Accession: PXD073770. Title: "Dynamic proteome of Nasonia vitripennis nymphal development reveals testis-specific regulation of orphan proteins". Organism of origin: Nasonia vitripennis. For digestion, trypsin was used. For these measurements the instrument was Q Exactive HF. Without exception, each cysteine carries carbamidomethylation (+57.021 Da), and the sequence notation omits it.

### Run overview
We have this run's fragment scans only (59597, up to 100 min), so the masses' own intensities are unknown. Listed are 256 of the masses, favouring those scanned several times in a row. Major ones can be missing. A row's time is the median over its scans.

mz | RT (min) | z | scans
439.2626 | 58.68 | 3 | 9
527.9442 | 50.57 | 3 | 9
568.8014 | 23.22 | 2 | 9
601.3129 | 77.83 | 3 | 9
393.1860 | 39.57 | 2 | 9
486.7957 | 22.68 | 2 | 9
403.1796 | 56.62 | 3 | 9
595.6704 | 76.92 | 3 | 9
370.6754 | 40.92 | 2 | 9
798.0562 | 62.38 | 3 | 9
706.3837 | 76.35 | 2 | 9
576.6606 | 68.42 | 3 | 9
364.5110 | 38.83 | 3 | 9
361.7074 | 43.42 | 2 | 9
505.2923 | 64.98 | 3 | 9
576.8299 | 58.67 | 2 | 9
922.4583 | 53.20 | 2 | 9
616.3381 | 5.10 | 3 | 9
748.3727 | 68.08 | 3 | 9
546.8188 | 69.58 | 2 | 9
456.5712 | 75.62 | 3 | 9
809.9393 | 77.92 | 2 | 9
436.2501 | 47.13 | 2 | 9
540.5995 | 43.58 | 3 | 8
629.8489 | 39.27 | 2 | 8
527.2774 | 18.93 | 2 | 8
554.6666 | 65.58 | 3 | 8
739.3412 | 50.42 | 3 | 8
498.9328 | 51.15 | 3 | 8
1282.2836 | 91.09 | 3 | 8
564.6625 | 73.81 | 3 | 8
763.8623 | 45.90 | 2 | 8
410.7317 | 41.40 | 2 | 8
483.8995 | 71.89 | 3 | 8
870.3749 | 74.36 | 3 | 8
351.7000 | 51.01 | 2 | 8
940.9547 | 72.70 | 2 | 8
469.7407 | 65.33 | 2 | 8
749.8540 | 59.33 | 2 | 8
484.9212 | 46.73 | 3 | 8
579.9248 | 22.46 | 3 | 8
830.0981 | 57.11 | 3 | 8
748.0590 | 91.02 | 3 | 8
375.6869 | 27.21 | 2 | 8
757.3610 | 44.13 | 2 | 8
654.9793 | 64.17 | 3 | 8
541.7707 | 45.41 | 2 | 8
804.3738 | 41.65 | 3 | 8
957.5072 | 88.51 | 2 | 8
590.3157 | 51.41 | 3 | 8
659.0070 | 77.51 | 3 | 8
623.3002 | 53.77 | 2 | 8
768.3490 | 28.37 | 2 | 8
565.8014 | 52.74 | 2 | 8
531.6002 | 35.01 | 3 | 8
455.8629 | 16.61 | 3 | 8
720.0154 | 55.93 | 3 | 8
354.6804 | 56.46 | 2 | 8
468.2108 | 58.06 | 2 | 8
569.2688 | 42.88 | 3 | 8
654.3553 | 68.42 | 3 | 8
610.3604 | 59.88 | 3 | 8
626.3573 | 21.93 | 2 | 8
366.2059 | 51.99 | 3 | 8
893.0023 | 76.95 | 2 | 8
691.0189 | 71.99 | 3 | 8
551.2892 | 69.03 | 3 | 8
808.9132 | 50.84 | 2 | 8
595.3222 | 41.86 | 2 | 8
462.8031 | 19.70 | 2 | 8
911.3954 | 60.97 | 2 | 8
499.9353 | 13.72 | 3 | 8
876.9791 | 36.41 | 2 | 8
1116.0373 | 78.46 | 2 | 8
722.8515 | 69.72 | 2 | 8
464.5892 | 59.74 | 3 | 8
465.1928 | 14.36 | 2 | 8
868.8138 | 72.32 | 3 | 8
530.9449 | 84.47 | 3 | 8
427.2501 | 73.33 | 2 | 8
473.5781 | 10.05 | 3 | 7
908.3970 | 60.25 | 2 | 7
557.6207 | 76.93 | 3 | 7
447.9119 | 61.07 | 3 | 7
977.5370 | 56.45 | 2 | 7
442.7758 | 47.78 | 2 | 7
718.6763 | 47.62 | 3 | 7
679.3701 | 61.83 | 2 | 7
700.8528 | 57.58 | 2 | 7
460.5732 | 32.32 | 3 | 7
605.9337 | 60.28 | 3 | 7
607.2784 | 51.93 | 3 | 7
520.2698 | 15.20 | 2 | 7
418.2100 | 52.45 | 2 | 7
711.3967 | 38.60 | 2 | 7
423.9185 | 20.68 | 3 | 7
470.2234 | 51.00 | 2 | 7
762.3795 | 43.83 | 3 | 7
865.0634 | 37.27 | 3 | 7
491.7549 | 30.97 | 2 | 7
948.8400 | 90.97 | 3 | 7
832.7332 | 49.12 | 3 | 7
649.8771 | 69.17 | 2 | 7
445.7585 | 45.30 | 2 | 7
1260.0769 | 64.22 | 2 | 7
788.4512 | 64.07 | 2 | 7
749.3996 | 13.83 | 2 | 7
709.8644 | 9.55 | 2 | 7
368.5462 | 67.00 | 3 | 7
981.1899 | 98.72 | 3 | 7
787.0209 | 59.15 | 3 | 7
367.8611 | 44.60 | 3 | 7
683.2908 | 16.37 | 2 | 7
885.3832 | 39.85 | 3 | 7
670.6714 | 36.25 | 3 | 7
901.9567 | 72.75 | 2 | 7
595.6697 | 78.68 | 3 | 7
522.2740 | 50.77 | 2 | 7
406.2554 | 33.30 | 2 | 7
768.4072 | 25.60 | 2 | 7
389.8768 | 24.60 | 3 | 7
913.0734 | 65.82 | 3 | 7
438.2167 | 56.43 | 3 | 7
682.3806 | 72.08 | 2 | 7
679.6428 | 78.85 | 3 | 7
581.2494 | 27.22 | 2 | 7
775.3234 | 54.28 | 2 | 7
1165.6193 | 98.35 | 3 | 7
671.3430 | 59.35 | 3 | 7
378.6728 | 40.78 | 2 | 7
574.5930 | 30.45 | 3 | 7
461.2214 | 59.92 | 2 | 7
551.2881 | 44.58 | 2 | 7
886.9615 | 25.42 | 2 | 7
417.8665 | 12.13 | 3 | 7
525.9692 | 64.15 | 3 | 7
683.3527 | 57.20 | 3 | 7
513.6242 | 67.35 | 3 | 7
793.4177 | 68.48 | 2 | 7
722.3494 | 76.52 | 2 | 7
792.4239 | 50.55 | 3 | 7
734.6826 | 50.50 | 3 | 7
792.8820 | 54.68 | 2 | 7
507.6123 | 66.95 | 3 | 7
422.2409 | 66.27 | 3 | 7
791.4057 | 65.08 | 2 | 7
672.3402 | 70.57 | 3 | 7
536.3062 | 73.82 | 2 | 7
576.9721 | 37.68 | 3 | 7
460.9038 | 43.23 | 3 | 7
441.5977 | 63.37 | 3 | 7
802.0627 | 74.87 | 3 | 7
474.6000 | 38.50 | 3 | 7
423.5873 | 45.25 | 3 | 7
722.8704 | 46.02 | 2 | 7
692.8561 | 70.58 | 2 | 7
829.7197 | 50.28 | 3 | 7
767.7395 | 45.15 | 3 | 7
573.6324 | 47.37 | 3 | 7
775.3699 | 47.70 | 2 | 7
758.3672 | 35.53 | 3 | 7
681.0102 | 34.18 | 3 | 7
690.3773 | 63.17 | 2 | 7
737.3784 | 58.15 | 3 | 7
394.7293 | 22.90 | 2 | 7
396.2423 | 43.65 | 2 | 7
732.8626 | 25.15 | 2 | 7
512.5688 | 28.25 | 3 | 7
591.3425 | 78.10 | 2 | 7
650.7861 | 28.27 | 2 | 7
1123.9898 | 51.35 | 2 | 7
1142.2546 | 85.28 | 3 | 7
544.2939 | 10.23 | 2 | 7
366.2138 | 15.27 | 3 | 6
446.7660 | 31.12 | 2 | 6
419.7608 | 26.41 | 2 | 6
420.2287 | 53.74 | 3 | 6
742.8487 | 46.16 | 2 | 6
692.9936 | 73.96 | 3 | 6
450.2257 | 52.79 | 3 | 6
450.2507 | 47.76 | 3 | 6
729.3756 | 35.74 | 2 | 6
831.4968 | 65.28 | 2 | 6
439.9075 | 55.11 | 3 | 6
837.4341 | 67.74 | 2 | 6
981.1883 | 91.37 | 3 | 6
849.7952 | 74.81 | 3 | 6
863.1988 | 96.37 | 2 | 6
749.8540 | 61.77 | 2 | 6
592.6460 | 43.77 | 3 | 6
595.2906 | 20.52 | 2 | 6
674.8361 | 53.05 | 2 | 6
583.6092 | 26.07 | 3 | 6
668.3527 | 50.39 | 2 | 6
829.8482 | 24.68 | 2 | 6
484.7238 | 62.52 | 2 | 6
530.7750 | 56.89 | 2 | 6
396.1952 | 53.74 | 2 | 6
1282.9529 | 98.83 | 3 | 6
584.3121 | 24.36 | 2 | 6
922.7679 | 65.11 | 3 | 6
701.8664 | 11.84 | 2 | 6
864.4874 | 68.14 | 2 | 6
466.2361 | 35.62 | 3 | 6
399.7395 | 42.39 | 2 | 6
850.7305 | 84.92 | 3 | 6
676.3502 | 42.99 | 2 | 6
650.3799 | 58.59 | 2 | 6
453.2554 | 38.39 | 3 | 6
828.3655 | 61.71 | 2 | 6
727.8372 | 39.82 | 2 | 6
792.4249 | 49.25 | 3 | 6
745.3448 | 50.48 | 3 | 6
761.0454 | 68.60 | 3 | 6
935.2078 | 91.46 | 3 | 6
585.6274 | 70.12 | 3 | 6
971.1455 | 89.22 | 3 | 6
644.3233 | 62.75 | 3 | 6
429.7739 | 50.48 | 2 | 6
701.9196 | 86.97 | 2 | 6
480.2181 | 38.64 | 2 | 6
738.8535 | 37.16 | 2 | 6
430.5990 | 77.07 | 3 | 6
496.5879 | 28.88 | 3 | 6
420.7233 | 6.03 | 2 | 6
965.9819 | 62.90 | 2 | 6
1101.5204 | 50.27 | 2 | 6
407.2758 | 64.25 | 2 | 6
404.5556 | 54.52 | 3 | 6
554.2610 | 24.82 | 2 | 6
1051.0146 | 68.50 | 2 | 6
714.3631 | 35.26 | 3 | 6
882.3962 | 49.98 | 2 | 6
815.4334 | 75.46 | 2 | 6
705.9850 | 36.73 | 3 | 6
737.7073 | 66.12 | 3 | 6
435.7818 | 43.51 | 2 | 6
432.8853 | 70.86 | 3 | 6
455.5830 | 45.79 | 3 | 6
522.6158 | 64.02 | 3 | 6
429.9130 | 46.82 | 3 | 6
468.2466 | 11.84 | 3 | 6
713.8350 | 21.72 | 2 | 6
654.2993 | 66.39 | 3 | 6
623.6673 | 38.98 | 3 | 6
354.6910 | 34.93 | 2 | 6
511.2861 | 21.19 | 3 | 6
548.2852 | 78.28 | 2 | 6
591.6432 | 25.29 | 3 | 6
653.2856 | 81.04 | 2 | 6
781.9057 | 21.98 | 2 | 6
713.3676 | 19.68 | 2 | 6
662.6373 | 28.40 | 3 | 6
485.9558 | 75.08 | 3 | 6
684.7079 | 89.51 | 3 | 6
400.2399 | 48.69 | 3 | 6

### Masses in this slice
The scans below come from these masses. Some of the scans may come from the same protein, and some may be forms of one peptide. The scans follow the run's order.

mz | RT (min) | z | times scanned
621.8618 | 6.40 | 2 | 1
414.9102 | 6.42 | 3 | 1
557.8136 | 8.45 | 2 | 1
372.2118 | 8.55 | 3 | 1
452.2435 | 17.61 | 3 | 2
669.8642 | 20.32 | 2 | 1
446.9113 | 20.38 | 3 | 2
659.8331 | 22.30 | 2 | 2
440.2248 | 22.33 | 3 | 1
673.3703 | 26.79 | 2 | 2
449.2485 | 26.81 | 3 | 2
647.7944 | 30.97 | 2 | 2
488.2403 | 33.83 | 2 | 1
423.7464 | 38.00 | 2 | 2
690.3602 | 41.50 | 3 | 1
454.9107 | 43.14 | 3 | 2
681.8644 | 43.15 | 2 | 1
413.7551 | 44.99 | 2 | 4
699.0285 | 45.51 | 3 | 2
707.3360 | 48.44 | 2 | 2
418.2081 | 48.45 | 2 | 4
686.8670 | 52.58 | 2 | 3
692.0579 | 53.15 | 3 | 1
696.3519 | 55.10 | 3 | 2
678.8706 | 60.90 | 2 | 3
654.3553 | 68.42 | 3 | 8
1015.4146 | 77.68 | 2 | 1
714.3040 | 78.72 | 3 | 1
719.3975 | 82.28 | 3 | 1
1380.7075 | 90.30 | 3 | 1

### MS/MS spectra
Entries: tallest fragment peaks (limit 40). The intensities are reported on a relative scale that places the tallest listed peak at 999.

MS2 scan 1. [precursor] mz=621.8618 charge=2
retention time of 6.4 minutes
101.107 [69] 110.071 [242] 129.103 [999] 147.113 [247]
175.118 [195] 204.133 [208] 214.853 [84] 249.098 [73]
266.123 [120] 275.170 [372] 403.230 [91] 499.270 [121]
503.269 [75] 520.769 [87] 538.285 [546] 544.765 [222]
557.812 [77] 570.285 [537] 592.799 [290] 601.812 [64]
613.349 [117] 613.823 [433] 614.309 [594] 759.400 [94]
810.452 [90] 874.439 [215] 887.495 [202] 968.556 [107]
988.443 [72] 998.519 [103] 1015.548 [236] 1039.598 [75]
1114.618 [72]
Sequence: KVQKENIQAGK (0.99)
Source protein: T-complex protein 1 subunit gamma (A0A7M6UMW5)
Marked peaks:
* 101.107 = a1
* 129.103 = y1-H2O
* 147.113 = y1
* 204.133 = y2
* 275.170 = y3
* 403.230 = y4
* 499.270 = y9-H2O 2+
* 557.812 = y10 2+
* 613.349 = precursor-NH3 2+
* 759.400 = y7
* 887.495 = y8
* 968.556 = b8
* 998.519 = y9-NH3
* 1015.548 = y9
* 1039.598 = b9
* 1114.618 = y10

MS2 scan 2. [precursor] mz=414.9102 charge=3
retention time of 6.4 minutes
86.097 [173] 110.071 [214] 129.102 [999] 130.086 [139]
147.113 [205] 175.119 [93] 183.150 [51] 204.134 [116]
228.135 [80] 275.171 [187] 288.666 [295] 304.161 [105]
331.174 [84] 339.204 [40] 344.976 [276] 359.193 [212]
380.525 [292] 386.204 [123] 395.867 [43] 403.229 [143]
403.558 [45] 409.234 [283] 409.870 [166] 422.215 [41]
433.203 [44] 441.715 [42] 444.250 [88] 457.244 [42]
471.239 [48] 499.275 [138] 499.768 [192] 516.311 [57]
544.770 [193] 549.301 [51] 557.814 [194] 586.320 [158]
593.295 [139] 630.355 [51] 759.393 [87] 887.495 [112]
The same neutral mass as scan 1, in a different charge state and at about the same time. Shared peaks include scan 1's y1, y2, y3, y4, y7, y8 and y10 2+.
Sequence: KVQKENIQAGK (0.99)
Source protein: T-complex protein 1 subunit gamma (A0A7M6UMW5)
Marked peaks:
* 86.097 = imm. L/I
* 129.102 = y1-H2O
* 130.086 = y1-NH3
* 147.113 = y1
* 204.134 = y2
* 275.171 = y3
* 339.204 = b3-NH3
* 386.204 = y4-NH3
* 403.229 = y4
* 409.234 = precursor-NH3 3+
* 444.250 = y8 2+
* 499.275 = y9-H2O 2+
* 499.768 = y9-NH3 2+
* 516.311 = y5
* 549.301 = y10-NH3 2+
* 557.814 = y10 2+
* 630.355 = y6
* 759.393 = y7
* 887.495 = y8

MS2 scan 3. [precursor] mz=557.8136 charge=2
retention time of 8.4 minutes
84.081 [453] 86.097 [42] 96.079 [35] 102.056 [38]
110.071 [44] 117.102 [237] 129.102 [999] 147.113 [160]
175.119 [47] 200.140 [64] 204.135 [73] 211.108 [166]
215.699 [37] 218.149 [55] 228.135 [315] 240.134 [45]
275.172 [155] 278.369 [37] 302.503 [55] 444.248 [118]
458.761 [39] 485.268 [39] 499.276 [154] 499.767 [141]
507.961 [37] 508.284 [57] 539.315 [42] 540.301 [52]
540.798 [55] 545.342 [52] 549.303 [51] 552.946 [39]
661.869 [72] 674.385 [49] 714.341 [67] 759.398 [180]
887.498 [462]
Against scan 2, the neutral mass is about 128.10 Da lighter. Recurring here: that scan's y1, y2, y3, y7, y8 and y8 2+.
Sequence: VQKENIQAGK (0.99)
Source protein: T-complex protein 1 subunit gamma (A0A7M6UMW5)
Marked peaks:
* 84.081 = imm. K-NH3
* 86.097 = imm. L/I
* 102.056 = imm. E
* 129.102 = y1-H2O
* 147.113 = y1
* 200.140 = a2
* 204.135 = y2
* 211.108 = b2-NH3
* 228.135 = b2
* 275.172 = y3
* 444.248 = y8 2+
* 485.268 = b4
* 499.276 = y9-H2O 2+
* 499.767 = y9-NH3 2+
* 508.284 = y9 2+
* 549.303 = precursor-NH3 2+
* 759.398 = y7
* 887.498 = y8

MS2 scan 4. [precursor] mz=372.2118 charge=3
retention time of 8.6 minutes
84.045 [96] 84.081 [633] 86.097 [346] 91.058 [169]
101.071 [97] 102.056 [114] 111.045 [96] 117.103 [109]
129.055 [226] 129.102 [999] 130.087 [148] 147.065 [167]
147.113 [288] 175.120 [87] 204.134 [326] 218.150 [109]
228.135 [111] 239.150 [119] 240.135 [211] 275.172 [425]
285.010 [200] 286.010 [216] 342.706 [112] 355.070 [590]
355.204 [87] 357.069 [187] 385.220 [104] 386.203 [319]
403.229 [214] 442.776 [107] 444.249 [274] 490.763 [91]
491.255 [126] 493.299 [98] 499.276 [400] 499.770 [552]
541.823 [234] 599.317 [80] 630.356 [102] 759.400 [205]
Same neutral mass as scan 3, at another charge and at about the same time. The peaks in common include that scan's b2, y1, y2, y3, y7 and y8 2+.
Sequence: VQKENIQAGK (0.99)
Source protein: T-complex protein 1 subunit gamma (A0A7M6UMW5)
Marked peaks:
* 84.045 = imm. E-H2O
* 84.081 = imm. K-NH3
* 86.097 = imm. L/I
* 101.071 = imm. Q
* 102.056 = imm. E
* 129.102 = y1-H2O
* 130.087 = y1-NH3
* 147.113 = y1
* 204.134 = y2
* 228.135 = b2
* 275.172 = y3
* 385.220 = y4-H2O
* 386.203 = y4-NH3
* 403.229 = y4
* 444.249 = y8 2+
* 499.276 = y9-H2O 2+
* 499.770 = y9-NH3 2+
* 599.317 = b5
* 630.356 = y6
* 759.400 = y7

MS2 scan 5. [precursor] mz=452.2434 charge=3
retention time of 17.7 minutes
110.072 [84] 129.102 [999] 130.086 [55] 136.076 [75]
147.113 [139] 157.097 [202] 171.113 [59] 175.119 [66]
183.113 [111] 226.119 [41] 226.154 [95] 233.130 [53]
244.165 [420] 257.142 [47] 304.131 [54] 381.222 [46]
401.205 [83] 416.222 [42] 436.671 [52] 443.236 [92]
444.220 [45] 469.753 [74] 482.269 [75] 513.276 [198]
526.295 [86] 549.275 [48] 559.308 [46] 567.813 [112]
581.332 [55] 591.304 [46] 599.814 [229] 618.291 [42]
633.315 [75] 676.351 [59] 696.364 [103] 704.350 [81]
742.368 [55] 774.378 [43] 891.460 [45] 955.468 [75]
Sequence: GVM[+15.9949]LNKDVTHPK (0.99)
Source protein: T-complex protein 1 subunit gamma (A0A7M6UMW5)
Marked peaks:
* 110.072 = imm. H
* 129.102 = a2
* 130.086 = y1-NH3
* 147.113 = y1
* 157.097 = b2
* 226.154 = y2-H2O
* 244.165 = y2
* 304.131 = b3
* 381.222 = y3
* 469.753 = y8 2+
* 482.269 = y4
* 526.295 = y9 2+
* 567.813 = y10-CH4SO 2+
* 581.332 = y5
* 591.304 = y10-NH3 2+
* 599.814 = y10 2+
* 696.364 = y6
* 774.378 = b7

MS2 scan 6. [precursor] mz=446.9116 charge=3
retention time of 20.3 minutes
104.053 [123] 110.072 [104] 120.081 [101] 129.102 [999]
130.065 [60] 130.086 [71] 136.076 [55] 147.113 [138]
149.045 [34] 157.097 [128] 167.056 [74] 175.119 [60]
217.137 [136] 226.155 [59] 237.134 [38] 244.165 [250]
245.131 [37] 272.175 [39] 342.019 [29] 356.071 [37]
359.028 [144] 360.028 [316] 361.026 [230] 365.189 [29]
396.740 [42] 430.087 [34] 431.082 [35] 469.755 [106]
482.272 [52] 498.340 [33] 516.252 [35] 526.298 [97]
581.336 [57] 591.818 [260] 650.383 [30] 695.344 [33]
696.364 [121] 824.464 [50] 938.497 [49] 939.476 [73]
Relative to scan 5, the neutral mass is about 16.00 Da lighter. Recurring here: that scan's b2, y1, y2, y4, y5, y6, y8 2+ and y9 2+. Shifted by that mass, divided by the ion's charge: scan 5's y10 2+ to 591.818.
Sequence: GVMLNKDVTHPK (0.99)
Source protein: T-complex protein 1 subunit gamma (A0A7M6UMW5)
Marked peaks:
* 104.053 = imm. M
* 110.072 = imm. H
* 129.102 = a2
* 130.086 = y1-NH3
* 147.113 = y1
* 157.097 = b2
* 217.137 = ML-CO internal
* 226.155 = y2-H2O
* 244.165 = y2
* 245.131 = ML internal
* 469.755 = y8 2+
* 482.272 = y4
* 526.298 = y9 2+
* 581.336 = y5
* 591.818 = y10 2+
* 696.364 = y6
* 824.464 = y7
* 938.497 = y8

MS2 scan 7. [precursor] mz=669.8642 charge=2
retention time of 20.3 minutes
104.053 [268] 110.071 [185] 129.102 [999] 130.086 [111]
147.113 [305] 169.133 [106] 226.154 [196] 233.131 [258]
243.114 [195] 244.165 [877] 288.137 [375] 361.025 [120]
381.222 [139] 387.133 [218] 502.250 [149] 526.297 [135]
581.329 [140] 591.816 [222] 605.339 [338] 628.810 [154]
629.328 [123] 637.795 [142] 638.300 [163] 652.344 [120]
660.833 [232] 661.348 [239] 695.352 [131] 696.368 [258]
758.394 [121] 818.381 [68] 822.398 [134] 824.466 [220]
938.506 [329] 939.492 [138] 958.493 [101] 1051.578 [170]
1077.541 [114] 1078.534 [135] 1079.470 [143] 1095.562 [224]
Same neutral mass as scan 6, at another charge and at about the same time. Shared peaks include scan 6's y1, y2, y6, y7, y8, y9 2+ and y10 2+.
Sequence: GVMLNKDVTHPK (0.99)
Source protein: T-complex protein 1 subunit gamma (A0A7M6UMW5)
Marked peaks:
* 104.053 = imm. M
* 110.071 = imm. H
* 129.102 = a2
* 130.086 = y1-NH3
* 147.113 = y1
* 226.154 = y2-H2O
* 244.165 = y2
* 288.137 = b3
* 381.222 = y3
* 526.297 = y9 2+
* 591.816 = y10 2+
* 661.348 = precursor-NH3 2+
* 696.368 = y6
* 758.394 = b7
* 824.466 = y7
* 938.506 = y8
* 958.493 = b9
* 1051.578 = y9
* 1077.541 = b10-H2O
* 1078.534 = b10-NH3
* 1095.562 = b10

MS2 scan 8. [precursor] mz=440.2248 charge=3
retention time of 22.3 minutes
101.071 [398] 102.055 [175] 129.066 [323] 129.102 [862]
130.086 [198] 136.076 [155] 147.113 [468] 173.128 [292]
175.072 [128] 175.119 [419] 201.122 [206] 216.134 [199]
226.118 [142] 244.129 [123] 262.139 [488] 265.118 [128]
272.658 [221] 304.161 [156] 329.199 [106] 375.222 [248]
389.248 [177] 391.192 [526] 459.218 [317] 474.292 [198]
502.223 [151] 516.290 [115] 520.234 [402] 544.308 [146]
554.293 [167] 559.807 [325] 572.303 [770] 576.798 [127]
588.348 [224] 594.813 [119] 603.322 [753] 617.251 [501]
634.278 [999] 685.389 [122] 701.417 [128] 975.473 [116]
Sequence: GASKDILNESER (0.99)
Source protein: T-complex protein 1 subunit gamma (A0A7M6UMW5)
Marked peaks:
* 101.071 = a2
* 102.055 = imm. E
* 129.066 = b2
* 175.119 = y1
* 216.134 = SK internal
* 244.129 = KD internal
* 304.161 = y2
* 391.192 = y3
* 459.218 = b5
* 502.223 = y4-H2O
* 520.234 = y4
* 544.308 = a6
* 554.293 = b6-H2O
* 572.303 = b6
* 617.251 = y5-NH3
* 634.278 = y5
* 685.389 = b7
* 975.473 = y8

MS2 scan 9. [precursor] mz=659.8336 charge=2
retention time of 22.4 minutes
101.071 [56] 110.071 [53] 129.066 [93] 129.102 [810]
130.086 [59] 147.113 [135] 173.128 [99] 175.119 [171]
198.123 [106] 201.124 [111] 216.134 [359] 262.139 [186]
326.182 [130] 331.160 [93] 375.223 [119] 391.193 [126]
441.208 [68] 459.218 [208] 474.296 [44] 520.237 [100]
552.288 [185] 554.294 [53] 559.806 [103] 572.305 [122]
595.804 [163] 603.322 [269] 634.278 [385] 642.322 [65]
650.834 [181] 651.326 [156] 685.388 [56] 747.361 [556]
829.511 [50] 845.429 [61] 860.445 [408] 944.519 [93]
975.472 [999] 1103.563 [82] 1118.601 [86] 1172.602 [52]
The same neutral mass as scan 8, in a different charge state and at about the same time. Shared peaks include scan 8's b5, b6, b7, y1, y3, y4, y5 and y8.
Sequence: GASKDILNESER (0.99)
Source protein: T-complex protein 1 subunit gamma (A0A7M6UMW5)
Marked peaks:
* 101.071 = a2
* 129.066 = b2
* 175.119 = y1
* 198.123 = SK-H2O internal
* 216.134 = SK internal
* 326.182 = b4-H2O
* 331.160 = SKD internal
* 391.193 = y3
* 441.208 = b5-H2O
* 459.218 = b5
* 520.237 = y4
* 552.288 = y9 2+
* 554.294 = b6-H2O
* 572.305 = b6
* 595.804 = y10 2+
* 634.278 = y5
* 650.834 = precursor-H2O 2+
* 651.326 = precursor-NH3 2+
* 685.388 = b7
* 747.361 = y6
* 860.445 = y7
* 975.472 = y8
* 1103.563 = y9

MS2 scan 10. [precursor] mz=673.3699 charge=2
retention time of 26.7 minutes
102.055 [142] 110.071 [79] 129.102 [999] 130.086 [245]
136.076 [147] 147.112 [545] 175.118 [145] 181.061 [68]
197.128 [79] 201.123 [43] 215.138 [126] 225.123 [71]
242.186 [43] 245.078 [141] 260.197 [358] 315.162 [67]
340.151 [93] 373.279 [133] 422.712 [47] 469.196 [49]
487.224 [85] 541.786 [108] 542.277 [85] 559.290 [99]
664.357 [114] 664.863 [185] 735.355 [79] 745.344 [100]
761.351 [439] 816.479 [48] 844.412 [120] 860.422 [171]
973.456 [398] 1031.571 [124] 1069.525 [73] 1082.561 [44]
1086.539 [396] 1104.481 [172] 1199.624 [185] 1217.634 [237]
Sequence: KGESQTNVEILK (0.99)
Source protein: T-complex protein 1 subunit gamma (A0A7M6UMW5)
Marked peaks:
* 102.055 = imm. E
* 129.102 = y1-H2O
* 130.086 = y1-NH3
* 147.112 = y1
* 242.186 = y2-H2O
* 260.197 = y2
* 315.162 = b3
* 373.279 = y3
* 422.712 = b8 2+
* 664.357 = precursor-H2O 2+
* 664.863 = precursor-H2O 2+ isotope
* 745.344 = b7
* 816.479 = y7
* 844.412 = b8
* 973.456 = b9
* 1031.571 = y9
* 1086.539 = b10
* 1199.624 = b11
* 1217.634 = y11
Another precursor seems to contribute: ELDEVSDQAGQR/2 at m/z 673.81, with y1 175.118, y5 559.290, y7 761.351, y8 860.422, y10 1104.481

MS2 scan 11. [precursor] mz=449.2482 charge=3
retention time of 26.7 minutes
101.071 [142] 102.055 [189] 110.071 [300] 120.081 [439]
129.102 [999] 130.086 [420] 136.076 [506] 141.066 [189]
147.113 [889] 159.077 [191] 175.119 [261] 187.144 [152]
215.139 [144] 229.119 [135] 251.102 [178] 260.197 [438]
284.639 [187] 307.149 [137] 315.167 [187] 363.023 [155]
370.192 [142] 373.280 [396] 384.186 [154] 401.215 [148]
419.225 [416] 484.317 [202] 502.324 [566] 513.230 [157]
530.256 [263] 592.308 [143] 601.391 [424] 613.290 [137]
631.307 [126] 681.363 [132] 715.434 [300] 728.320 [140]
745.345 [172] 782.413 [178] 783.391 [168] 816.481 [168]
Same neutral mass as scan 10, in a different charge state and at about the same time. The peaks in common include that scan's b3, b7, y1, y2, y3 and y7.
Sequence: KGESQTNVEILK (0.99)
Source protein: T-complex protein 1 subunit gamma (A0A7M6UMW5)
Marked peaks:
* 101.071 = imm. Q
* 102.055 = imm. E
* 129.102 = y1-H2O
* 130.086 = y1-NH3
* 147.113 = y1
* 187.144 = y3 2+
* 229.119 = VE internal
* 260.197 = y2
* 307.149 = b6-H2O 2+
* 315.167 = b3
* 373.280 = y3
* 384.186 = b4-H2O
* 484.317 = y4-H2O
* 502.324 = y4
* 513.230 = b5-NH3
* 530.256 = b5
* 601.391 = y5
* 613.290 = b6-H2O
* 631.307 = b6
* 715.434 = y6
* 728.320 = b7-NH3
* 745.345 = b7
* 816.481 = y7

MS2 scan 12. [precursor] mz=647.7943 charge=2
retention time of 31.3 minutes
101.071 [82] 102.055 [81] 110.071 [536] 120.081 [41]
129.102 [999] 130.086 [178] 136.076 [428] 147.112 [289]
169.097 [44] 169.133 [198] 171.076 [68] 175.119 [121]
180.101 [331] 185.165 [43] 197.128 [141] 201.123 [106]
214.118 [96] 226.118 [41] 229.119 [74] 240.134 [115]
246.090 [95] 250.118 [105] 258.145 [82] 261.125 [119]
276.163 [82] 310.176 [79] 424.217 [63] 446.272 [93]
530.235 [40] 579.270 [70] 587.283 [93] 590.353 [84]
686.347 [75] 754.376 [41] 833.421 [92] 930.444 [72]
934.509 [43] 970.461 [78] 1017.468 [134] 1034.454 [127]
Sequence: LM[+15.9949]SNM[+15.9949]VYNYK (0.99)
Source protein: proteasome endopeptidase complex (A0A7M7T7S8)
Marked peaks:
* 129.102 = y1-H2O
* 130.086 = y1-NH3
* 136.076 = imm. Y
* 147.112 = y1
* 197.128 = b2-CH4SO
* 261.125 = b2
* 310.176 = y2
* 424.217 = y3
* 587.283 = y4
* 686.347 = y5
* 970.461 = y8-CH4SO
* 1034.454 = y8

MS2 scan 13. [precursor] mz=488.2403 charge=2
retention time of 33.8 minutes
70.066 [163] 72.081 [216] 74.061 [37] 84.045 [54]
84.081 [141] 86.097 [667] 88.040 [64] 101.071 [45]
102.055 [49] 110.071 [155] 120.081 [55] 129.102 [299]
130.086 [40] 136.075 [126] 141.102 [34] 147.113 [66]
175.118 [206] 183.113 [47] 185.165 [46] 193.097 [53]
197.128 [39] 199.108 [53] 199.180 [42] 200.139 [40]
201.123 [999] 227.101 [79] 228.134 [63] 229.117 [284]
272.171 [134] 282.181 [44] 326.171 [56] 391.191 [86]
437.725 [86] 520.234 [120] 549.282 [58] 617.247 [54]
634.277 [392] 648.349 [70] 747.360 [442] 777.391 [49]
Against scan 8, the neutral mass is about 343.19 Da lighter. Shared peaks include that scan's y1, y3, y4 and y5. Moved by the same mass: scan 8's b6 to 229.117 (b2 here).
Sequence: DILNESER (0.99)
Source protein: T-complex protein 1 subunit gamma (A0A7M6UMW5)
Marked peaks:
* 84.045 = imm. E-H2O
* 86.097 = imm. L/I
* 88.040 = a1
* 102.055 = imm. E
* 175.118 = y1
* 200.139 = LN-CO internal
* 201.123 = a2
* 228.134 = LN internal
* 229.117 = b2
* 391.191 = y3
* 520.234 = y4
* 617.247 = y5-NH3
* 634.277 = y5
* 747.360 = y6

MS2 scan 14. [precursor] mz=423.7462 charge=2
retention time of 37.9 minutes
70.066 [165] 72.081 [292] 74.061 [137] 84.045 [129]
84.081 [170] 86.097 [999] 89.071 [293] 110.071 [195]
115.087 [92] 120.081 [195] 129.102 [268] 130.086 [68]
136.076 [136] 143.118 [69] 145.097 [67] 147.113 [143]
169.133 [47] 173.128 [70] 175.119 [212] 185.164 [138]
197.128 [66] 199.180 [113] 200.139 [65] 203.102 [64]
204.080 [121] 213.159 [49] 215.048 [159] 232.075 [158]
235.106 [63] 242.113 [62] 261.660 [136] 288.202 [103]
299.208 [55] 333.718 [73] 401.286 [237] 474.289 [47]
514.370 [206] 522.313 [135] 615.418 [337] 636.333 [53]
Sequence: ACTIILR (0.99)
Source protein: T-complex protein 1 subunit gamma (A0A7M6UMW5)
Marked peaks:
* 74.061 = imm. T
* 86.097 = imm. L/I
* 175.119 = y1
* 204.080 = a2
* 232.075 = b2
* 288.202 = y2
* 299.208 = y5-H2O 2+
* 401.286 = y3
* 514.370 = y4
* 615.418 = y5

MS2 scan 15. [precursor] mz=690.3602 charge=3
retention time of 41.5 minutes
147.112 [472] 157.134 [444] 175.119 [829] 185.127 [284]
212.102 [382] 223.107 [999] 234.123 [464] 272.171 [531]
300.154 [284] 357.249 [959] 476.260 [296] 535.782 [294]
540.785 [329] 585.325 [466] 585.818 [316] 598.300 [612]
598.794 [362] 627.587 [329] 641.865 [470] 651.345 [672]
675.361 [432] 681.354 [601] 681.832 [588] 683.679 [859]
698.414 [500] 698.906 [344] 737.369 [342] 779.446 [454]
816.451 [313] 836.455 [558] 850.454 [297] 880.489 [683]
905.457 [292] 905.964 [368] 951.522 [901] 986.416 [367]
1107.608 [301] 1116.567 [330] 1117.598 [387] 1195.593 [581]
Sequence: QESGDRGVSSITLDKEAFK picked at isotope +2 (0.60) or anything else (0.40)
Source protein: SHSP domain-containing protein (A0A7M7GC50), if the peptide is right
Marked peaks:
* 147.112 = y1
* 476.260 = y8 2+
* 683.679 = precursor-H2O 3+
* 737.369 = y6
* 850.454 = y7
* 905.457 = y17 2+
* 905.964 = y17 2+ isotope
* 951.522 = y8
* 986.416 = b10-NH3

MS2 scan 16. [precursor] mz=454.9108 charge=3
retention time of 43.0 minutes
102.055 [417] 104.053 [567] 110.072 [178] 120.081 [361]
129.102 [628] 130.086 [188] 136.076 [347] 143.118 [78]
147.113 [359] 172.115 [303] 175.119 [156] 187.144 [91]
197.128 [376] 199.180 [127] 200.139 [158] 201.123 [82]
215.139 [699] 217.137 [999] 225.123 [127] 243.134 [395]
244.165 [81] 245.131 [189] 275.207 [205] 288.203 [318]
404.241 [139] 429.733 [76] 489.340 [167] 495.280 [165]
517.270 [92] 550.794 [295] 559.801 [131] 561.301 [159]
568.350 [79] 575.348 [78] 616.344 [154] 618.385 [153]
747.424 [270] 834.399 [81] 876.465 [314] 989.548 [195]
Sequence: MLELEEETIKK (0.99)
Source protein: T-complex protein 1 subunit gamma (A0A7M6UMW5)
Marked peaks:
* 102.055 = imm. E
* 104.053 = imm. M
* 129.102 = y1-H2O
* 130.086 = y1-NH3
* 147.113 = y1
* 187.144 = TI-CO internal
* 197.128 = TI-H2O internal
* 215.139 = TI internal
* 217.137 = a2
* 225.123 = LE-H2O internal
* 243.134 = LE internal
* 245.131 = b2
* 275.207 = y2
* 429.733 = y7-H2O 2+
* 489.340 = y4
* 495.280 = y8 2+
* 550.794 = y9-H2O 2+
* 559.801 = y9 2+
* 616.344 = y10 2+
* 618.385 = y5
* 747.424 = y6
* 876.465 = y7
* 989.548 = y8

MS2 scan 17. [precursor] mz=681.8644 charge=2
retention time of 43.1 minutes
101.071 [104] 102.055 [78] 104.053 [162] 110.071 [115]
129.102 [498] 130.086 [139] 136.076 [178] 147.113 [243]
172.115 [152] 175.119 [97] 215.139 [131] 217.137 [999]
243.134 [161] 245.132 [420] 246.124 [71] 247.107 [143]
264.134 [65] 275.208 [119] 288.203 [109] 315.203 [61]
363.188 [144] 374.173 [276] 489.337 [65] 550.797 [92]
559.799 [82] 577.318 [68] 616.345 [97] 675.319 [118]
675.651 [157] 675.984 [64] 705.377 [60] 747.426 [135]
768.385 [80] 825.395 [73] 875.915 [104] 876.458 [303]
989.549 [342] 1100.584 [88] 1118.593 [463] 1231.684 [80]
Same neutral mass as scan 16, in a different charge state and at about the same time. The peaks in common include that scan's y1, y2, y4, y6, y7, y8, y9 2+ and y10 2+.
Sequence: MLELEEETIKK (0.99)
Source protein: T-complex protein 1 subunit gamma (A0A7M6UMW5)
Marked peaks:
* 102.055 = imm. E
* 104.053 = imm. M
* 129.102 = y1-H2O
* 130.086 = y1-NH3
* 147.113 = y1
* 215.139 = TI internal
* 217.137 = a2
* 243.134 = LE internal
* 245.132 = b2
* 275.208 = y2
* 374.173 = b3
* 489.337 = y4
* 550.797 = y9-H2O 2+
* 559.799 = y9 2+
* 616.345 = y10 2+
* 747.426 = y6
* 876.458 = y7
* 989.549 = y8
* 1100.584 = y9-H2O
* 1118.593 = y9
* 1231.684 = y10

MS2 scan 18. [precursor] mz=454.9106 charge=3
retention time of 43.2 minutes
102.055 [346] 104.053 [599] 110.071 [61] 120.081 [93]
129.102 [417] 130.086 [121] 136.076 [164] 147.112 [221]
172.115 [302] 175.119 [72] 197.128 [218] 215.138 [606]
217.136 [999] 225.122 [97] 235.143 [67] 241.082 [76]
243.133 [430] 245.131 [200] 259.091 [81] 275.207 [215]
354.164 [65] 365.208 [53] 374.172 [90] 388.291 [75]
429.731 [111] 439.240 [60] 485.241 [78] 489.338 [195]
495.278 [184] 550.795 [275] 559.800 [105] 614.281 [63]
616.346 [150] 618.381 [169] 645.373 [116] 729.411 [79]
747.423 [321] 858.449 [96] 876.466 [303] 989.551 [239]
The same precursor as scan 16 and at about the same time. Recurring here: that scan's y4, y5, y6, y7, y8, y8 2+, y9 2+ and y10 2+.
Sequence: MLELEEETIKK (0.99)
Source protein: T-complex protein 1 subunit gamma (A0A7M6UMW5)
Marked peaks:
* 102.055 = imm. E
* 104.053 = imm. M
* 129.102 = y1-H2O
* 130.086 = y1-NH3
* 147.112 = y1
* 197.128 = TI-H2O internal
* 215.138 = TI internal
* 217.136 = a2
* 225.122 = LE-H2O internal
* 241.082 = EE-H2O internal
* 243.133 = LE internal
* 245.131 = b2
* 259.091 = EE internal
* 275.207 = y2
* 365.208 = y6-H2O 2+
* 374.172 = b3
* 388.291 = y3
* 429.731 = y7-H2O 2+
* 489.338 = y4
* 495.278 = y8 2+
* 550.795 = y9-H2O 2+
* 559.800 = y9 2+
* 616.346 = y10 2+
* 618.381 = y5
* 729.411 = y6-H2O
* 747.423 = y6
* 858.449 = y7-H2O
* 876.466 = y7
* 989.551 = y8

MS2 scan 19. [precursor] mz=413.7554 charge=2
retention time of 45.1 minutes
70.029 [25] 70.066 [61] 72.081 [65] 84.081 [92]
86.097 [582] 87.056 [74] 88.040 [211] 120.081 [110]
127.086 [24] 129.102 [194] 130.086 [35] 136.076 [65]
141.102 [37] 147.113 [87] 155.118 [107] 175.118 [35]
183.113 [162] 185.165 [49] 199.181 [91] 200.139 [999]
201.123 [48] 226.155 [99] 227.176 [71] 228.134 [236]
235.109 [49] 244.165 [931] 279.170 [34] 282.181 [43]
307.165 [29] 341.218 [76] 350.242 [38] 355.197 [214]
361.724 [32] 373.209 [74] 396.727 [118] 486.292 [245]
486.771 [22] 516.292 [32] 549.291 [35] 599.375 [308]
Sequence: NLLLEPK (0.99)
Source protein: T-complex protein 1 subunit gamma (A0A7M6UMW5)
Marked peaks:
* 70.066 = imm. P
* 84.081 = imm. K-NH3
* 86.097 = imm. L/I
* 87.056 = a1
* 129.102 = y1-H2O
* 130.086 = y1-NH3
* 147.113 = y1
* 199.181 = LL-CO internal
* 200.139 = a2
* 226.155 = y2-H2O
* 227.176 = LL internal
* 228.134 = b2
* 244.165 = y2
* 341.218 = b3
* 355.197 = y3-H2O
* 373.209 = y3
* 486.292 = y4
* 599.375 = y5

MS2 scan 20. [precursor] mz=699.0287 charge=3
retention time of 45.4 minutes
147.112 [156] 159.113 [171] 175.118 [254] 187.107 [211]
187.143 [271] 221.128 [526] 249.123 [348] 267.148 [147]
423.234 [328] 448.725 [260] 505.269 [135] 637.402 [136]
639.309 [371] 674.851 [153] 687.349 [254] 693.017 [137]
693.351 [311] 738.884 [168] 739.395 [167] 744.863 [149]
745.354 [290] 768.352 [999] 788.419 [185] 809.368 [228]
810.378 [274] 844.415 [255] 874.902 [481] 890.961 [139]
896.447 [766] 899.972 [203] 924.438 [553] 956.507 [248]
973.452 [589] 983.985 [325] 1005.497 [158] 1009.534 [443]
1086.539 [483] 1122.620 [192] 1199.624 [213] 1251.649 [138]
Relative to scan 10, the neutral mass is about 749.34 Da heavier. Shared peaks include scan 10's b7, b8, b9, b10 and b11. Shifted by that mass: scan 10's y1 to 896.447 (y7 here), y2 to 1009.534 (y8 here), y3 to 1122.620 (y9 here).
Sequence: KGESQTNVEILKETDFTR (0.99)
Source protein: T-complex protein 1 subunit gamma (A0A7M6UMW5)
Marked peaks:
* 175.118 = y1
* 221.128 = FT-CO internal
* 249.123 = FT internal
* 423.234 = y3
* 448.725 = y7 2+
* 505.269 = y8 2+
* 639.309 = y5
* 693.017 = precursor-H2O 3+
* 693.351 = precursor-NH3 3+
* 745.354 = b7
* 768.352 = y6
* 844.415 = b8
* 890.961 = y15 2+
* 896.447 = y7
* 973.452 = b9
* 983.985 = y17 2+
* 1009.534 = y8
* 1086.539 = b10
* 1122.620 = y9
* 1199.624 = b11
* 1251.649 = y10

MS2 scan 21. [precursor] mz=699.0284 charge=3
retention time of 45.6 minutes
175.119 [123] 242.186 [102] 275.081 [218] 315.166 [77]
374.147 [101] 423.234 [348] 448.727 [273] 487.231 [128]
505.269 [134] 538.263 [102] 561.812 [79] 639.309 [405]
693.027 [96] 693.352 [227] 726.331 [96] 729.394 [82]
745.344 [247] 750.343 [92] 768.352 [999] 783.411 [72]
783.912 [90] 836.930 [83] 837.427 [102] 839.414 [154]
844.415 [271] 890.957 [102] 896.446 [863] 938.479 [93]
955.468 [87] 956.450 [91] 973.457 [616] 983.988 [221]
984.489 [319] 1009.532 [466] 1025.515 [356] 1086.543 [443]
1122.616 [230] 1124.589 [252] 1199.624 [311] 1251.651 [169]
The same precursor as scan 20 and at about the same time. Recurring here: scan 20's y7, y7 2+, y8, y8 2+, y9, y10, y15 2+ and y17 2+.
Sequence: KGESQTNVEILKETDFTR (0.99)
Source protein: T-complex protein 1 subunit gamma (A0A7M6UMW5)
Marked peaks:
* 175.119 = y1
* 242.186 = LK internal
* 315.166 = b3
* 423.234 = y3
* 448.727 = y7 2+
* 487.231 = b9 2+
* 505.269 = y8 2+
* 538.263 = y4
* 561.812 = y9 2+
* 639.309 = y5
* 693.027 = precursor-H2O 3+
* 693.352 = precursor-NH3 3+
* 745.344 = b7
* 750.343 = y6-H2O
* 768.352 = y6
* 783.411 = y13 2+
* 783.912 = y13 2+ isotope
* 836.930 = b15 2+
* 837.427 = b15 2+ isotope
* 844.415 = b8
* 890.957 = y15 2+
* 896.446 = y7
* 973.457 = b9
* 983.988 = y17 2+
* 984.489 = y17 2+ isotope
* 1009.532 = y8
* 1086.543 = b10
* 1122.616 = y9
* 1199.624 = b11
* 1251.651 = y10

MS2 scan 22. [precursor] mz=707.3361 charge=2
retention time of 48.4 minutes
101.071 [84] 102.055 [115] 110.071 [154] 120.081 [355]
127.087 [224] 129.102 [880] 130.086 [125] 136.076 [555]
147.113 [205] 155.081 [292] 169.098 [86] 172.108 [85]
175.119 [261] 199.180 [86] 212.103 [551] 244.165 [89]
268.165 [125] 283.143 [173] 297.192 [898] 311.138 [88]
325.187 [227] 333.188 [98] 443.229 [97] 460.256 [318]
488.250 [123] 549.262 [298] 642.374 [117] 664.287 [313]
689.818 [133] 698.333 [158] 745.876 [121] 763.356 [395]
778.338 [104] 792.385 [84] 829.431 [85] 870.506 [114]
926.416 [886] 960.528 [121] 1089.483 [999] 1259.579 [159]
Sequence: GPGLYYVDSEGTR (0.99)
Source protein: proteasome endopeptidase complex (A0A7M7T7S8)
Marked peaks:
* 102.055 = imm. E
* 127.087 = a2
* 136.076 = imm. Y
* 155.081 = b2
* 175.119 = y1
* 212.103 = b3
* 268.165 = PGL internal
* 297.192 = a4
* 325.187 = b4
* 333.188 = y3
* 460.256 = a5
* 488.250 = b5
* 549.262 = y5
* 664.287 = y6
* 698.333 = precursor-H2O 2+
* 763.356 = y7
* 926.416 = y8
* 1089.483 = y9
* 1259.579 = y11

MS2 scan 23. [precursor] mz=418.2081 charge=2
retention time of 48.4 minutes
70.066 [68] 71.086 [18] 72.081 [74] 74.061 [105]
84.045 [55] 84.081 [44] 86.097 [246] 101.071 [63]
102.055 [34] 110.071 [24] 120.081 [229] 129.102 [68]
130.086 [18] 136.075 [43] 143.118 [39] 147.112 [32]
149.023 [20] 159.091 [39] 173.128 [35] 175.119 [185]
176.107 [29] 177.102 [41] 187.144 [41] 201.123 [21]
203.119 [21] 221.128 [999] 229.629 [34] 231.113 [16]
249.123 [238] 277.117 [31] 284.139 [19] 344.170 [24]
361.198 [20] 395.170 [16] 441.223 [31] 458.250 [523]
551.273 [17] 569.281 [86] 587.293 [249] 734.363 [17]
Sequence: TANTCIR (0.25) or anything else (0.75)
Source protein: Uncharacterized protein (100124219, A0A7M7LK15), if the peptide is right
Marked peaks:
* 74.061 = a1
* 86.097 = imm. L/I
* 175.119 = y1
* 734.363 = y6

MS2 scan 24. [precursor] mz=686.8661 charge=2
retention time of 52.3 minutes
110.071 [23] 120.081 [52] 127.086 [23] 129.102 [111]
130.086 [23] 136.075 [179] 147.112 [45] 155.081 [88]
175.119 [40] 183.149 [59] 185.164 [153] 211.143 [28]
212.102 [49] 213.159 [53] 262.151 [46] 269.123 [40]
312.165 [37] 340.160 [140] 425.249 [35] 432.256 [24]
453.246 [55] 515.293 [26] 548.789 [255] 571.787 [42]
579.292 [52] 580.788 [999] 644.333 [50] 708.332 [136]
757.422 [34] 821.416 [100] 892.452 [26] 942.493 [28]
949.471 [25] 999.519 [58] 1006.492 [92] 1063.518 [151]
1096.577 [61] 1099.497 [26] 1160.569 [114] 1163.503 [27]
Sequence: LVPGGGAIEM[+15.9949]AVSR (0.99)
Source protein: T-complex protein 1 subunit gamma (A0A7M6UMW5)
Marked peaks:
* 127.086 = PG-CO internal
* 155.081 = PG internal
* 175.119 = y1
* 185.164 = a2
* 212.102 = PGG internal
* 213.159 = b2
* 262.151 = y2
* 269.123 = PGGG internal
* 340.160 = PGGGA internal
* 432.256 = y4
* 453.246 = PGGGAI internal
* 515.293 = y5-CH4SO
* 548.789 = y12-CH4SO 2+
* 571.787 = y12-H2O 2+
* 579.292 = y5
* 580.788 = y12 2+
* 644.333 = y6-CH4SO
* 708.332 = y6
* 757.422 = y7-CH4SO
* 821.416 = y7
* 892.452 = y8
* 942.493 = y10-CH4SO
* 949.471 = y9
* 999.519 = y11-CH4SO
* 1006.492 = y10
* 1063.518 = y11
* 1096.577 = y12-CH4SO
* 1160.569 = y12

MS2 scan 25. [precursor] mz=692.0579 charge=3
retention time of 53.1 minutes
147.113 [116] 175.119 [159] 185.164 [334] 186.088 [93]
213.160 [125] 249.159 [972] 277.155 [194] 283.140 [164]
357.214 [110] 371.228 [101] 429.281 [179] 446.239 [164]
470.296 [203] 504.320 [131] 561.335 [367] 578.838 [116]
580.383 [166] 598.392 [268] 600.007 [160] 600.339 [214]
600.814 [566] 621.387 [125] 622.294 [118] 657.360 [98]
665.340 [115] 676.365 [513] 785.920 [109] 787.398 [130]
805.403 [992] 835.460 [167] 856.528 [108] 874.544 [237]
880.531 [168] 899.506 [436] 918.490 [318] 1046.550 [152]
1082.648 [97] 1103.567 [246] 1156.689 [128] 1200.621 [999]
Sequence: YIKVEKLPGGAIEDSSVLR (0.99)
Source protein: T-complex protein 1 subunit gamma (A0A7M6UMW5)
Marked peaks:
* 175.119 = y1
* 185.164 = VL-CO internal
* 186.088 = GGA internal
* 213.160 = VL internal
* 249.159 = a2
* 277.155 = b2
* 283.140 = PGGA internal
* 357.214 = KVE internal
* 371.228 = EKL internal
* 470.296 = IKVE internal
* 504.320 = b4
* 561.335 = y5
* 578.838 = b11 2+
* 600.007 = y17 3+
* 600.339 = y17 3+ isotope
* 600.814 = y12 2+
* 657.360 = y13 2+
* 676.365 = y6
* 785.920 = y15 2+
* 787.398 = y7-H2O
* 805.403 = y7
* 835.460 = y16 2+
* 856.528 = b7-H2O
* 874.544 = b7
* 899.506 = y17 2+
* 918.490 = y8
* 1046.550 = y10
* 1103.567 = y11
* 1156.689 = b11
* 1200.621 = y12

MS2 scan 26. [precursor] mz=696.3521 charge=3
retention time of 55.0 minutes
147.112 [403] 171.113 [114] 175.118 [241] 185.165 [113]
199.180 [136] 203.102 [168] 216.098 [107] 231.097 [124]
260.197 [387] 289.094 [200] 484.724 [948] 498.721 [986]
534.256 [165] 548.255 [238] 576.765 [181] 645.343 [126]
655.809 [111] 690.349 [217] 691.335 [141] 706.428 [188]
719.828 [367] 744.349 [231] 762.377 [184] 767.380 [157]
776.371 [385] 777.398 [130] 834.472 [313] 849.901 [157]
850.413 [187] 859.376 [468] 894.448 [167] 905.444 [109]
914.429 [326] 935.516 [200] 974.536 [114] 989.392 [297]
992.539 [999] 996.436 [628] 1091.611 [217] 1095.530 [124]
Sequence: TEELRDDHVGTGAGLFEIK (0.99)
Source protein: T-complex protein 1 subunit gamma (A0A7M6UMW5)
Marked peaks:
* 147.112 = y1
* 171.113 = GL internal
* 203.102 = a2
* 216.098 = GTG internal
* 231.097 = b2
* 260.197 = y2
* 498.721 = b8 2+
* 548.255 = b9 2+
* 576.765 = b10 2+
* 690.349 = precursor-H2O 3+
* 719.828 = b14 2+
* 744.349 = b6
* 776.371 = b15 2+
* 834.472 = y8
* 849.901 = b16 2+
* 859.376 = b7
* 914.429 = b17 2+
* 935.516 = y9
* 974.536 = y10-H2O
* 992.539 = y10
* 996.436 = b8
* 1091.611 = y11

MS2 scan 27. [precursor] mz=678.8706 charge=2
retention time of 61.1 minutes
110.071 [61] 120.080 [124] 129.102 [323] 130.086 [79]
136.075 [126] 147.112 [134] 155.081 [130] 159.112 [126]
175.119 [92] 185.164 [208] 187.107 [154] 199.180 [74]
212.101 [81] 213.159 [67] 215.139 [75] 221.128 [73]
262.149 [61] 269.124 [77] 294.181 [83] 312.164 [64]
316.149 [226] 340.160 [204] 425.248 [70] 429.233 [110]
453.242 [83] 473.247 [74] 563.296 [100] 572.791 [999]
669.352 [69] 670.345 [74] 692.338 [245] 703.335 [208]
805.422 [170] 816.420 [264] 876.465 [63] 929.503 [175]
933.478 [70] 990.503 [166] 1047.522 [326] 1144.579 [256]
Against scan 24, this peptide measures about 15.99 Da lighter. Recurring here: that scan's b2, y1 and y2. Shifted by that mass: that scan's y5 to 563.296, y6 to 692.338, y7 to 805.422, y8 to 876.465, y9 to 933.478.
Sequence: LVPGGGAIEMAVSR (0.99)
Source protein: T-complex protein 1 subunit gamma (A0A7M6UMW5)
Marked peaks:
* 155.081 = PG internal
* 175.119 = y1
* 185.164 = a2
* 212.101 = PGG internal
* 213.159 = b2
* 262.149 = y2
* 269.124 = PGGG internal
* 340.160 = PGGGA internal
* 453.242 = PGGGAI internal
* 563.296 = y5
* 572.791 = y12 2+
* 692.338 = y6
* 805.422 = y7
* 876.465 = y8
* 933.478 = y9
* 990.503 = y10
* 1047.522 = y11
* 1144.579 = y12
Another precursor seems to contribute: SVEILLETPNSR/2 at m/z 679.37, with b2 187.107, b3 316.149, b4 429.233, y4 473.247, y6 703.335, y7 816.420, y8 929.503

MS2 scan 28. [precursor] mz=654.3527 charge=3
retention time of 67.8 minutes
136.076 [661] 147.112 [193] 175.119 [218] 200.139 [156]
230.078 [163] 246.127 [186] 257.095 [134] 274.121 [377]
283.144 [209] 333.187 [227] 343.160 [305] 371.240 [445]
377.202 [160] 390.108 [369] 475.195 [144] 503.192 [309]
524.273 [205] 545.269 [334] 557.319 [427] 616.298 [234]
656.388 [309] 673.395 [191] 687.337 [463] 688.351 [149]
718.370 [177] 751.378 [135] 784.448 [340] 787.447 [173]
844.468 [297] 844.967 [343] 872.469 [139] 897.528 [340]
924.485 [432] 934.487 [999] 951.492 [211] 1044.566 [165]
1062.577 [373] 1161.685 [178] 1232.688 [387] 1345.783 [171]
Sequence: ICNDIIAVKPDVVFTEK (0.99)
Source protein: T-complex protein 1 subunit gamma (A0A7M6UMW5)
Marked peaks:
* 147.112 = y1
* 230.078 = ND internal
* 246.127 = a2
* 274.121 = b2
* 343.160 = NDI internal
* 377.202 = y3
* 390.108 = CND internal
* 475.195 = a4
* 503.192 = b4
* 524.273 = y4
* 673.395 = y12 2+
* 787.447 = y14 2+
* 844.468 = y15 2+
* 844.967 = y15 2+ isotope
* 924.485 = y16 2+
* 934.487 = y8
* 1044.566 = y9-H2O
* 1062.577 = y9
* 1232.688 = y11
* 1345.783 = y12

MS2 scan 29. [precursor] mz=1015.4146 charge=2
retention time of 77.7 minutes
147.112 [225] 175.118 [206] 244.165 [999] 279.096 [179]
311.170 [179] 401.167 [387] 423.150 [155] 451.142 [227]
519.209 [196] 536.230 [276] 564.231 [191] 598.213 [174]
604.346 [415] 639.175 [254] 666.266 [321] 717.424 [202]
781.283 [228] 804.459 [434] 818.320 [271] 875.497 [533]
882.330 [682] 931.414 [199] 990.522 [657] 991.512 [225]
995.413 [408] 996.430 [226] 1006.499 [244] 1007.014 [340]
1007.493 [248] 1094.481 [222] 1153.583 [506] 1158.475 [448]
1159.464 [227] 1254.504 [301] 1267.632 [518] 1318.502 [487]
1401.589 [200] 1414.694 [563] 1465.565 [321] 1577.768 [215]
Sequence: IGDDYFCYITDCM[+15.9949]DPK picked at isotope +1 (0.99)
Source protein: T-complex protein 1 subunit gamma (A0A7M6UMW5)
Marked peaks:
* 147.112 = y1
* 244.165 = y2
* 401.167 = b4
* 451.142 = GDDY internal
* 536.230 = a5
* 564.231 = b5
* 666.266 = y5
* 781.283 = y6
* 882.330 = y7
* 931.414 = y8-CH4SO
* 995.413 = y8
* 1094.481 = y9-CH4SO
* 1158.475 = y9
* 1254.504 = y10-CH4SO
* 1318.502 = y10
* 1465.565 = y11

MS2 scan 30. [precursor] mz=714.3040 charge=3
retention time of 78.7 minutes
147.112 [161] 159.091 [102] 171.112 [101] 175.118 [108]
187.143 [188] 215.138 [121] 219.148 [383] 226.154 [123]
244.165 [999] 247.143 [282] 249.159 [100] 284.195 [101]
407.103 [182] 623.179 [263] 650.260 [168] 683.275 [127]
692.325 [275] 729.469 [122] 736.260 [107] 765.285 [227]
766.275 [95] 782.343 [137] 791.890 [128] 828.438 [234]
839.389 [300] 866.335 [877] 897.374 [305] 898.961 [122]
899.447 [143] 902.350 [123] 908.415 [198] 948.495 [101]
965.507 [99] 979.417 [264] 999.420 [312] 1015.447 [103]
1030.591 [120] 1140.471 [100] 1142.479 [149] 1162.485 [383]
Sequence: KIGDDYFCYITDCMDPK (0.99)
Source protein: T-complex protein 1 subunit gamma (A0A7M6UMW5)
Marked peaks:
* 147.112 = y1
* 171.112 = IG internal
* 187.143 = IT-CO internal
* 215.138 = IT internal
* 226.154 = y2-H2O
* 244.165 = y2
* 407.103 = DCM internal
* 650.260 = y5
* 692.325 = b6
* 765.285 = y6
* 839.389 = b7
* 866.335 = y7
* 979.417 = y8
* 999.420 = b8
* 1142.479 = y9
* 1162.485 = b9

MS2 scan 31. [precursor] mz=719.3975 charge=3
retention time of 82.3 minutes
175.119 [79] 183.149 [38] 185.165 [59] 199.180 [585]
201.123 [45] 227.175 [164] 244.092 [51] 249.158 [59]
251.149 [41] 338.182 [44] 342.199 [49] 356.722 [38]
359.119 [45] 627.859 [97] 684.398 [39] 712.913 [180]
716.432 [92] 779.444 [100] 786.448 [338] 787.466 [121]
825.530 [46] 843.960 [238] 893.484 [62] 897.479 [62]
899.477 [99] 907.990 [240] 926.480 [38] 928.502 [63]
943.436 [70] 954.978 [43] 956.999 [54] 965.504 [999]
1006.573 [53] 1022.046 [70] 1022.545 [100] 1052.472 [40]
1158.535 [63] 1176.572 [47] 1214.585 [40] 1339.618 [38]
Sequence: LIDQDFGLGLRPDQ[+0.9840]LVLSR (0.90)
Source protein: SHSP domain-containing protein (A0A7M7GC50)
Marked peaks:
* 175.119 = y1
* 199.180 = a2
* 201.123 = LS internal
* 227.175 = b2
* 244.092 = DQ internal
* 342.199 = b3
* 359.119 = DQD internal
* 627.859 = y11 2+
* 684.398 = y12 2+
* 712.913 = y13 2+
* 716.432 = y6
* 786.448 = y14 2+
* 843.960 = y15 2+
* 899.477 = y16-NH3 2+
* 907.990 = y16 2+
* 928.502 = y8
* 965.504 = y17 2+
* 1022.046 = y18 2+
* 1022.545 = y18 2+ isotope

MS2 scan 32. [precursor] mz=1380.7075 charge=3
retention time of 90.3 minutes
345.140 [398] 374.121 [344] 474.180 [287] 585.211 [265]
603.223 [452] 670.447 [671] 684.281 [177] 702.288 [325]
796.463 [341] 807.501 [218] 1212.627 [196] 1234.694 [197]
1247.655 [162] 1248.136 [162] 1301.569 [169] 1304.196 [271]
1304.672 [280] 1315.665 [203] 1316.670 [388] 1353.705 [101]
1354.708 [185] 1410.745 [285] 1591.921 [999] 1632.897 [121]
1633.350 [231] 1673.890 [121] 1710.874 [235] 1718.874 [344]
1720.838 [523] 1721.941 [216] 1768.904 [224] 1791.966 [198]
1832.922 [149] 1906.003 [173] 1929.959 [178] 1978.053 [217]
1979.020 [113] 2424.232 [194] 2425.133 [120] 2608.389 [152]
Sequence: TQDEEVGDGTTSVIVLAGEM[+15.9949]LAN[+0.9840]AEPFLEQGLHPTVIIK picked at isotope +1 (0.85) or TQDEEVGDGTTSVIVLAGEM[+15.9949]LANAEPFLEQGLHPTVIIK picked at isotope +2 (0.05)
Source protein: T-complex protein 1 subunit gamma (A0A7M6UMW5)
Marked peaks (first sequence):
* 345.140 = b3
* 474.180 = b4
* 585.211 = b5-H2O
* 603.223 = b5
* 670.447 = y6
* 684.281 = b6-H2O
* 702.288 = b6
* 796.463 = y14 2+
* 807.501 = y7
* 1212.627 = y22 2+
* 1234.694 = y11
* 1248.136 = y23 2+
* 1301.569 = b13-H2O
* 1304.672 = y24 2+
* 1410.745 = y26 2+
* 1591.921 = y14
* 1633.350 = y31 2+
* 1710.874 = y33-NH3 2+
* 1768.904 = y34 2+
* 1791.966 = y16
* 1978.053 = y18
* 2424.232 = y22
* 2608.389 = y24

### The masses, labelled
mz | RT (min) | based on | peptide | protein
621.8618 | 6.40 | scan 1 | KVQKENIQAGK | T-complex protein 1 subunit gamma (A0A7M6UMW5)
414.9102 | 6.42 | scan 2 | KVQKENIQAGK | T-complex protein 1 subunit gamma (A0A7M6UMW5)
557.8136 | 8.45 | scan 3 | VQKENIQAGK | T-complex protein 1 subunit gamma (A0A7M6UMW5)
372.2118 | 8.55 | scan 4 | VQKENIQAGK | T-complex protein 1 subunit gamma (A0A7M6UMW5)
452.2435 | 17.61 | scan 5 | GVM[+15.9949]LNKDVTHPK | T-complex protein 1 subunit gamma (A0A7M6UMW5)
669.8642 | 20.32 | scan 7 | GVMLNKDVTHPK | T-complex protein 1 subunit gamma (A0A7M6UMW5)
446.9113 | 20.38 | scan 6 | GVMLNKDVTHPK | T-complex protein 1 subunit gamma (A0A7M6UMW5)
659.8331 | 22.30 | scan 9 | GASKDILNESER | T-complex protein 1 subunit gamma (A0A7M6UMW5)
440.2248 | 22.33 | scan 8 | GASKDILNESER | T-complex protein 1 subunit gamma (A0A7M6UMW5)
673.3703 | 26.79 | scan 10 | KGESQTNVEILK | T-complex protein 1 subunit gamma (A0A7M6UMW5)
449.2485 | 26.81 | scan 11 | KGESQTNVEILK | T-complex protein 1 subunit gamma (A0A7M6UMW5)
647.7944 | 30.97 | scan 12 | LM[+15.9949]SNM[+15.9949]VYNYK | proteasome endopeptidase complex (A0A7M7T7S8)
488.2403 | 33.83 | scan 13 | DILNESER | T-complex protein 1 subunit gamma (A0A7M6UMW5)
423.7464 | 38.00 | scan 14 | ACTIILR | T-complex protein 1 subunit gamma (A0A7M6UMW5)
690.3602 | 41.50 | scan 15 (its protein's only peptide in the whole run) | QESGDRGVSSITLDKEAFK picked at isotope +2 (uncertain) | SHSP domain-containing protein (A0A7M7GC50), if the peptide is right (rests on one peptide)
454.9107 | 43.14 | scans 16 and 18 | MLELEEETIKK | T-complex protein 1 subunit gamma (A0A7M6UMW5)
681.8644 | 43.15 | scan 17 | MLELEEETIKK | T-complex protein 1 subunit gamma (A0A7M6UMW5)
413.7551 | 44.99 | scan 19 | NLLLEPK | T-complex protein 1 subunit gamma (A0A7M6UMW5)
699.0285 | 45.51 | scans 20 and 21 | KGESQTNVEILKETDFTR | T-complex protein 1 subunit gamma (A0A7M6UMW5)
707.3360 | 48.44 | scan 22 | GPGLYYVDSEGTR | proteasome endopeptidase complex (A0A7M7T7S8)
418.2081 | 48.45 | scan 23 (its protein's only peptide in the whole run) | TANTCIR (only a guess) | Uncharacterized protein (A0A7M7LK15), if the peptide is right (rests on one peptide)
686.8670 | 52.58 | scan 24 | LVPGGGAIEM[+15.9949]AVSR | T-complex protein 1 subunit gamma (A0A7M6UMW5)
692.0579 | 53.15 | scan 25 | YIKVEKLPGGAIEDSSVLR | T-complex protein 1 subunit gamma (A0A7M6UMW5)
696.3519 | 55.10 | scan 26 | TEELRDDHVGTGAGLFEIK | T-complex protein 1 subunit gamma (A0A7M6UMW5)
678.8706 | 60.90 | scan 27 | LVPGGGAIEMAVSR | T-complex protein 1 subunit gamma (A0A7M6UMW5)
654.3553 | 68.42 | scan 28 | ICNDIIAVKPDVVFTEK | T-complex protein 1 subunit gamma (A0A7M6UMW5)
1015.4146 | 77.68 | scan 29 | IGDDYFCYITDCM[+15.9949]DPK picked at isotope +1 | T-complex protein 1 subunit gamma (A0A7M6UMW5)
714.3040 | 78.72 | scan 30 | KIGDDYFCYITDCMDPK | T-complex protein 1 subunit gamma (A0A7M6UMW5)
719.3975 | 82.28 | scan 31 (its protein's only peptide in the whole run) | LIDQDFGLGLRPDQ[+0.9840]LVLSR | SHSP domain-containing protein (A0A7M7GC50) (rests on one peptide)
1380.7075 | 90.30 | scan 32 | TQDEEVGDGTTSVIVLAGEM[+15.9949]LAN[+0.9840]AEPFLEQGLHPTVIIK picked at isotope +1 | T-complex protein 1 subunit gamma (A0A7M6UMW5)

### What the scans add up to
- Scans 1, 2, 3, 4, 5, 6, 7, 8, 9, 10, 11, 13, 14, 16, 17, 18, 19, 20, 21, 24, 25, 26, 27, 28, 29, 30 and 32: 17 peptides of T-complex protein 1 subunit gamma (A0A7M6UMW5). These scans cover residues 23-33, 88-126, 201-231, 252-297, 338-392 and 403-423 of its 550 residues.
- Scans 12 and 22: 2 peptides of proteasome endopeptidase complex (A0A7M7T7S8). These scans cover residues 154-163 and 180-192 of its 280 residues.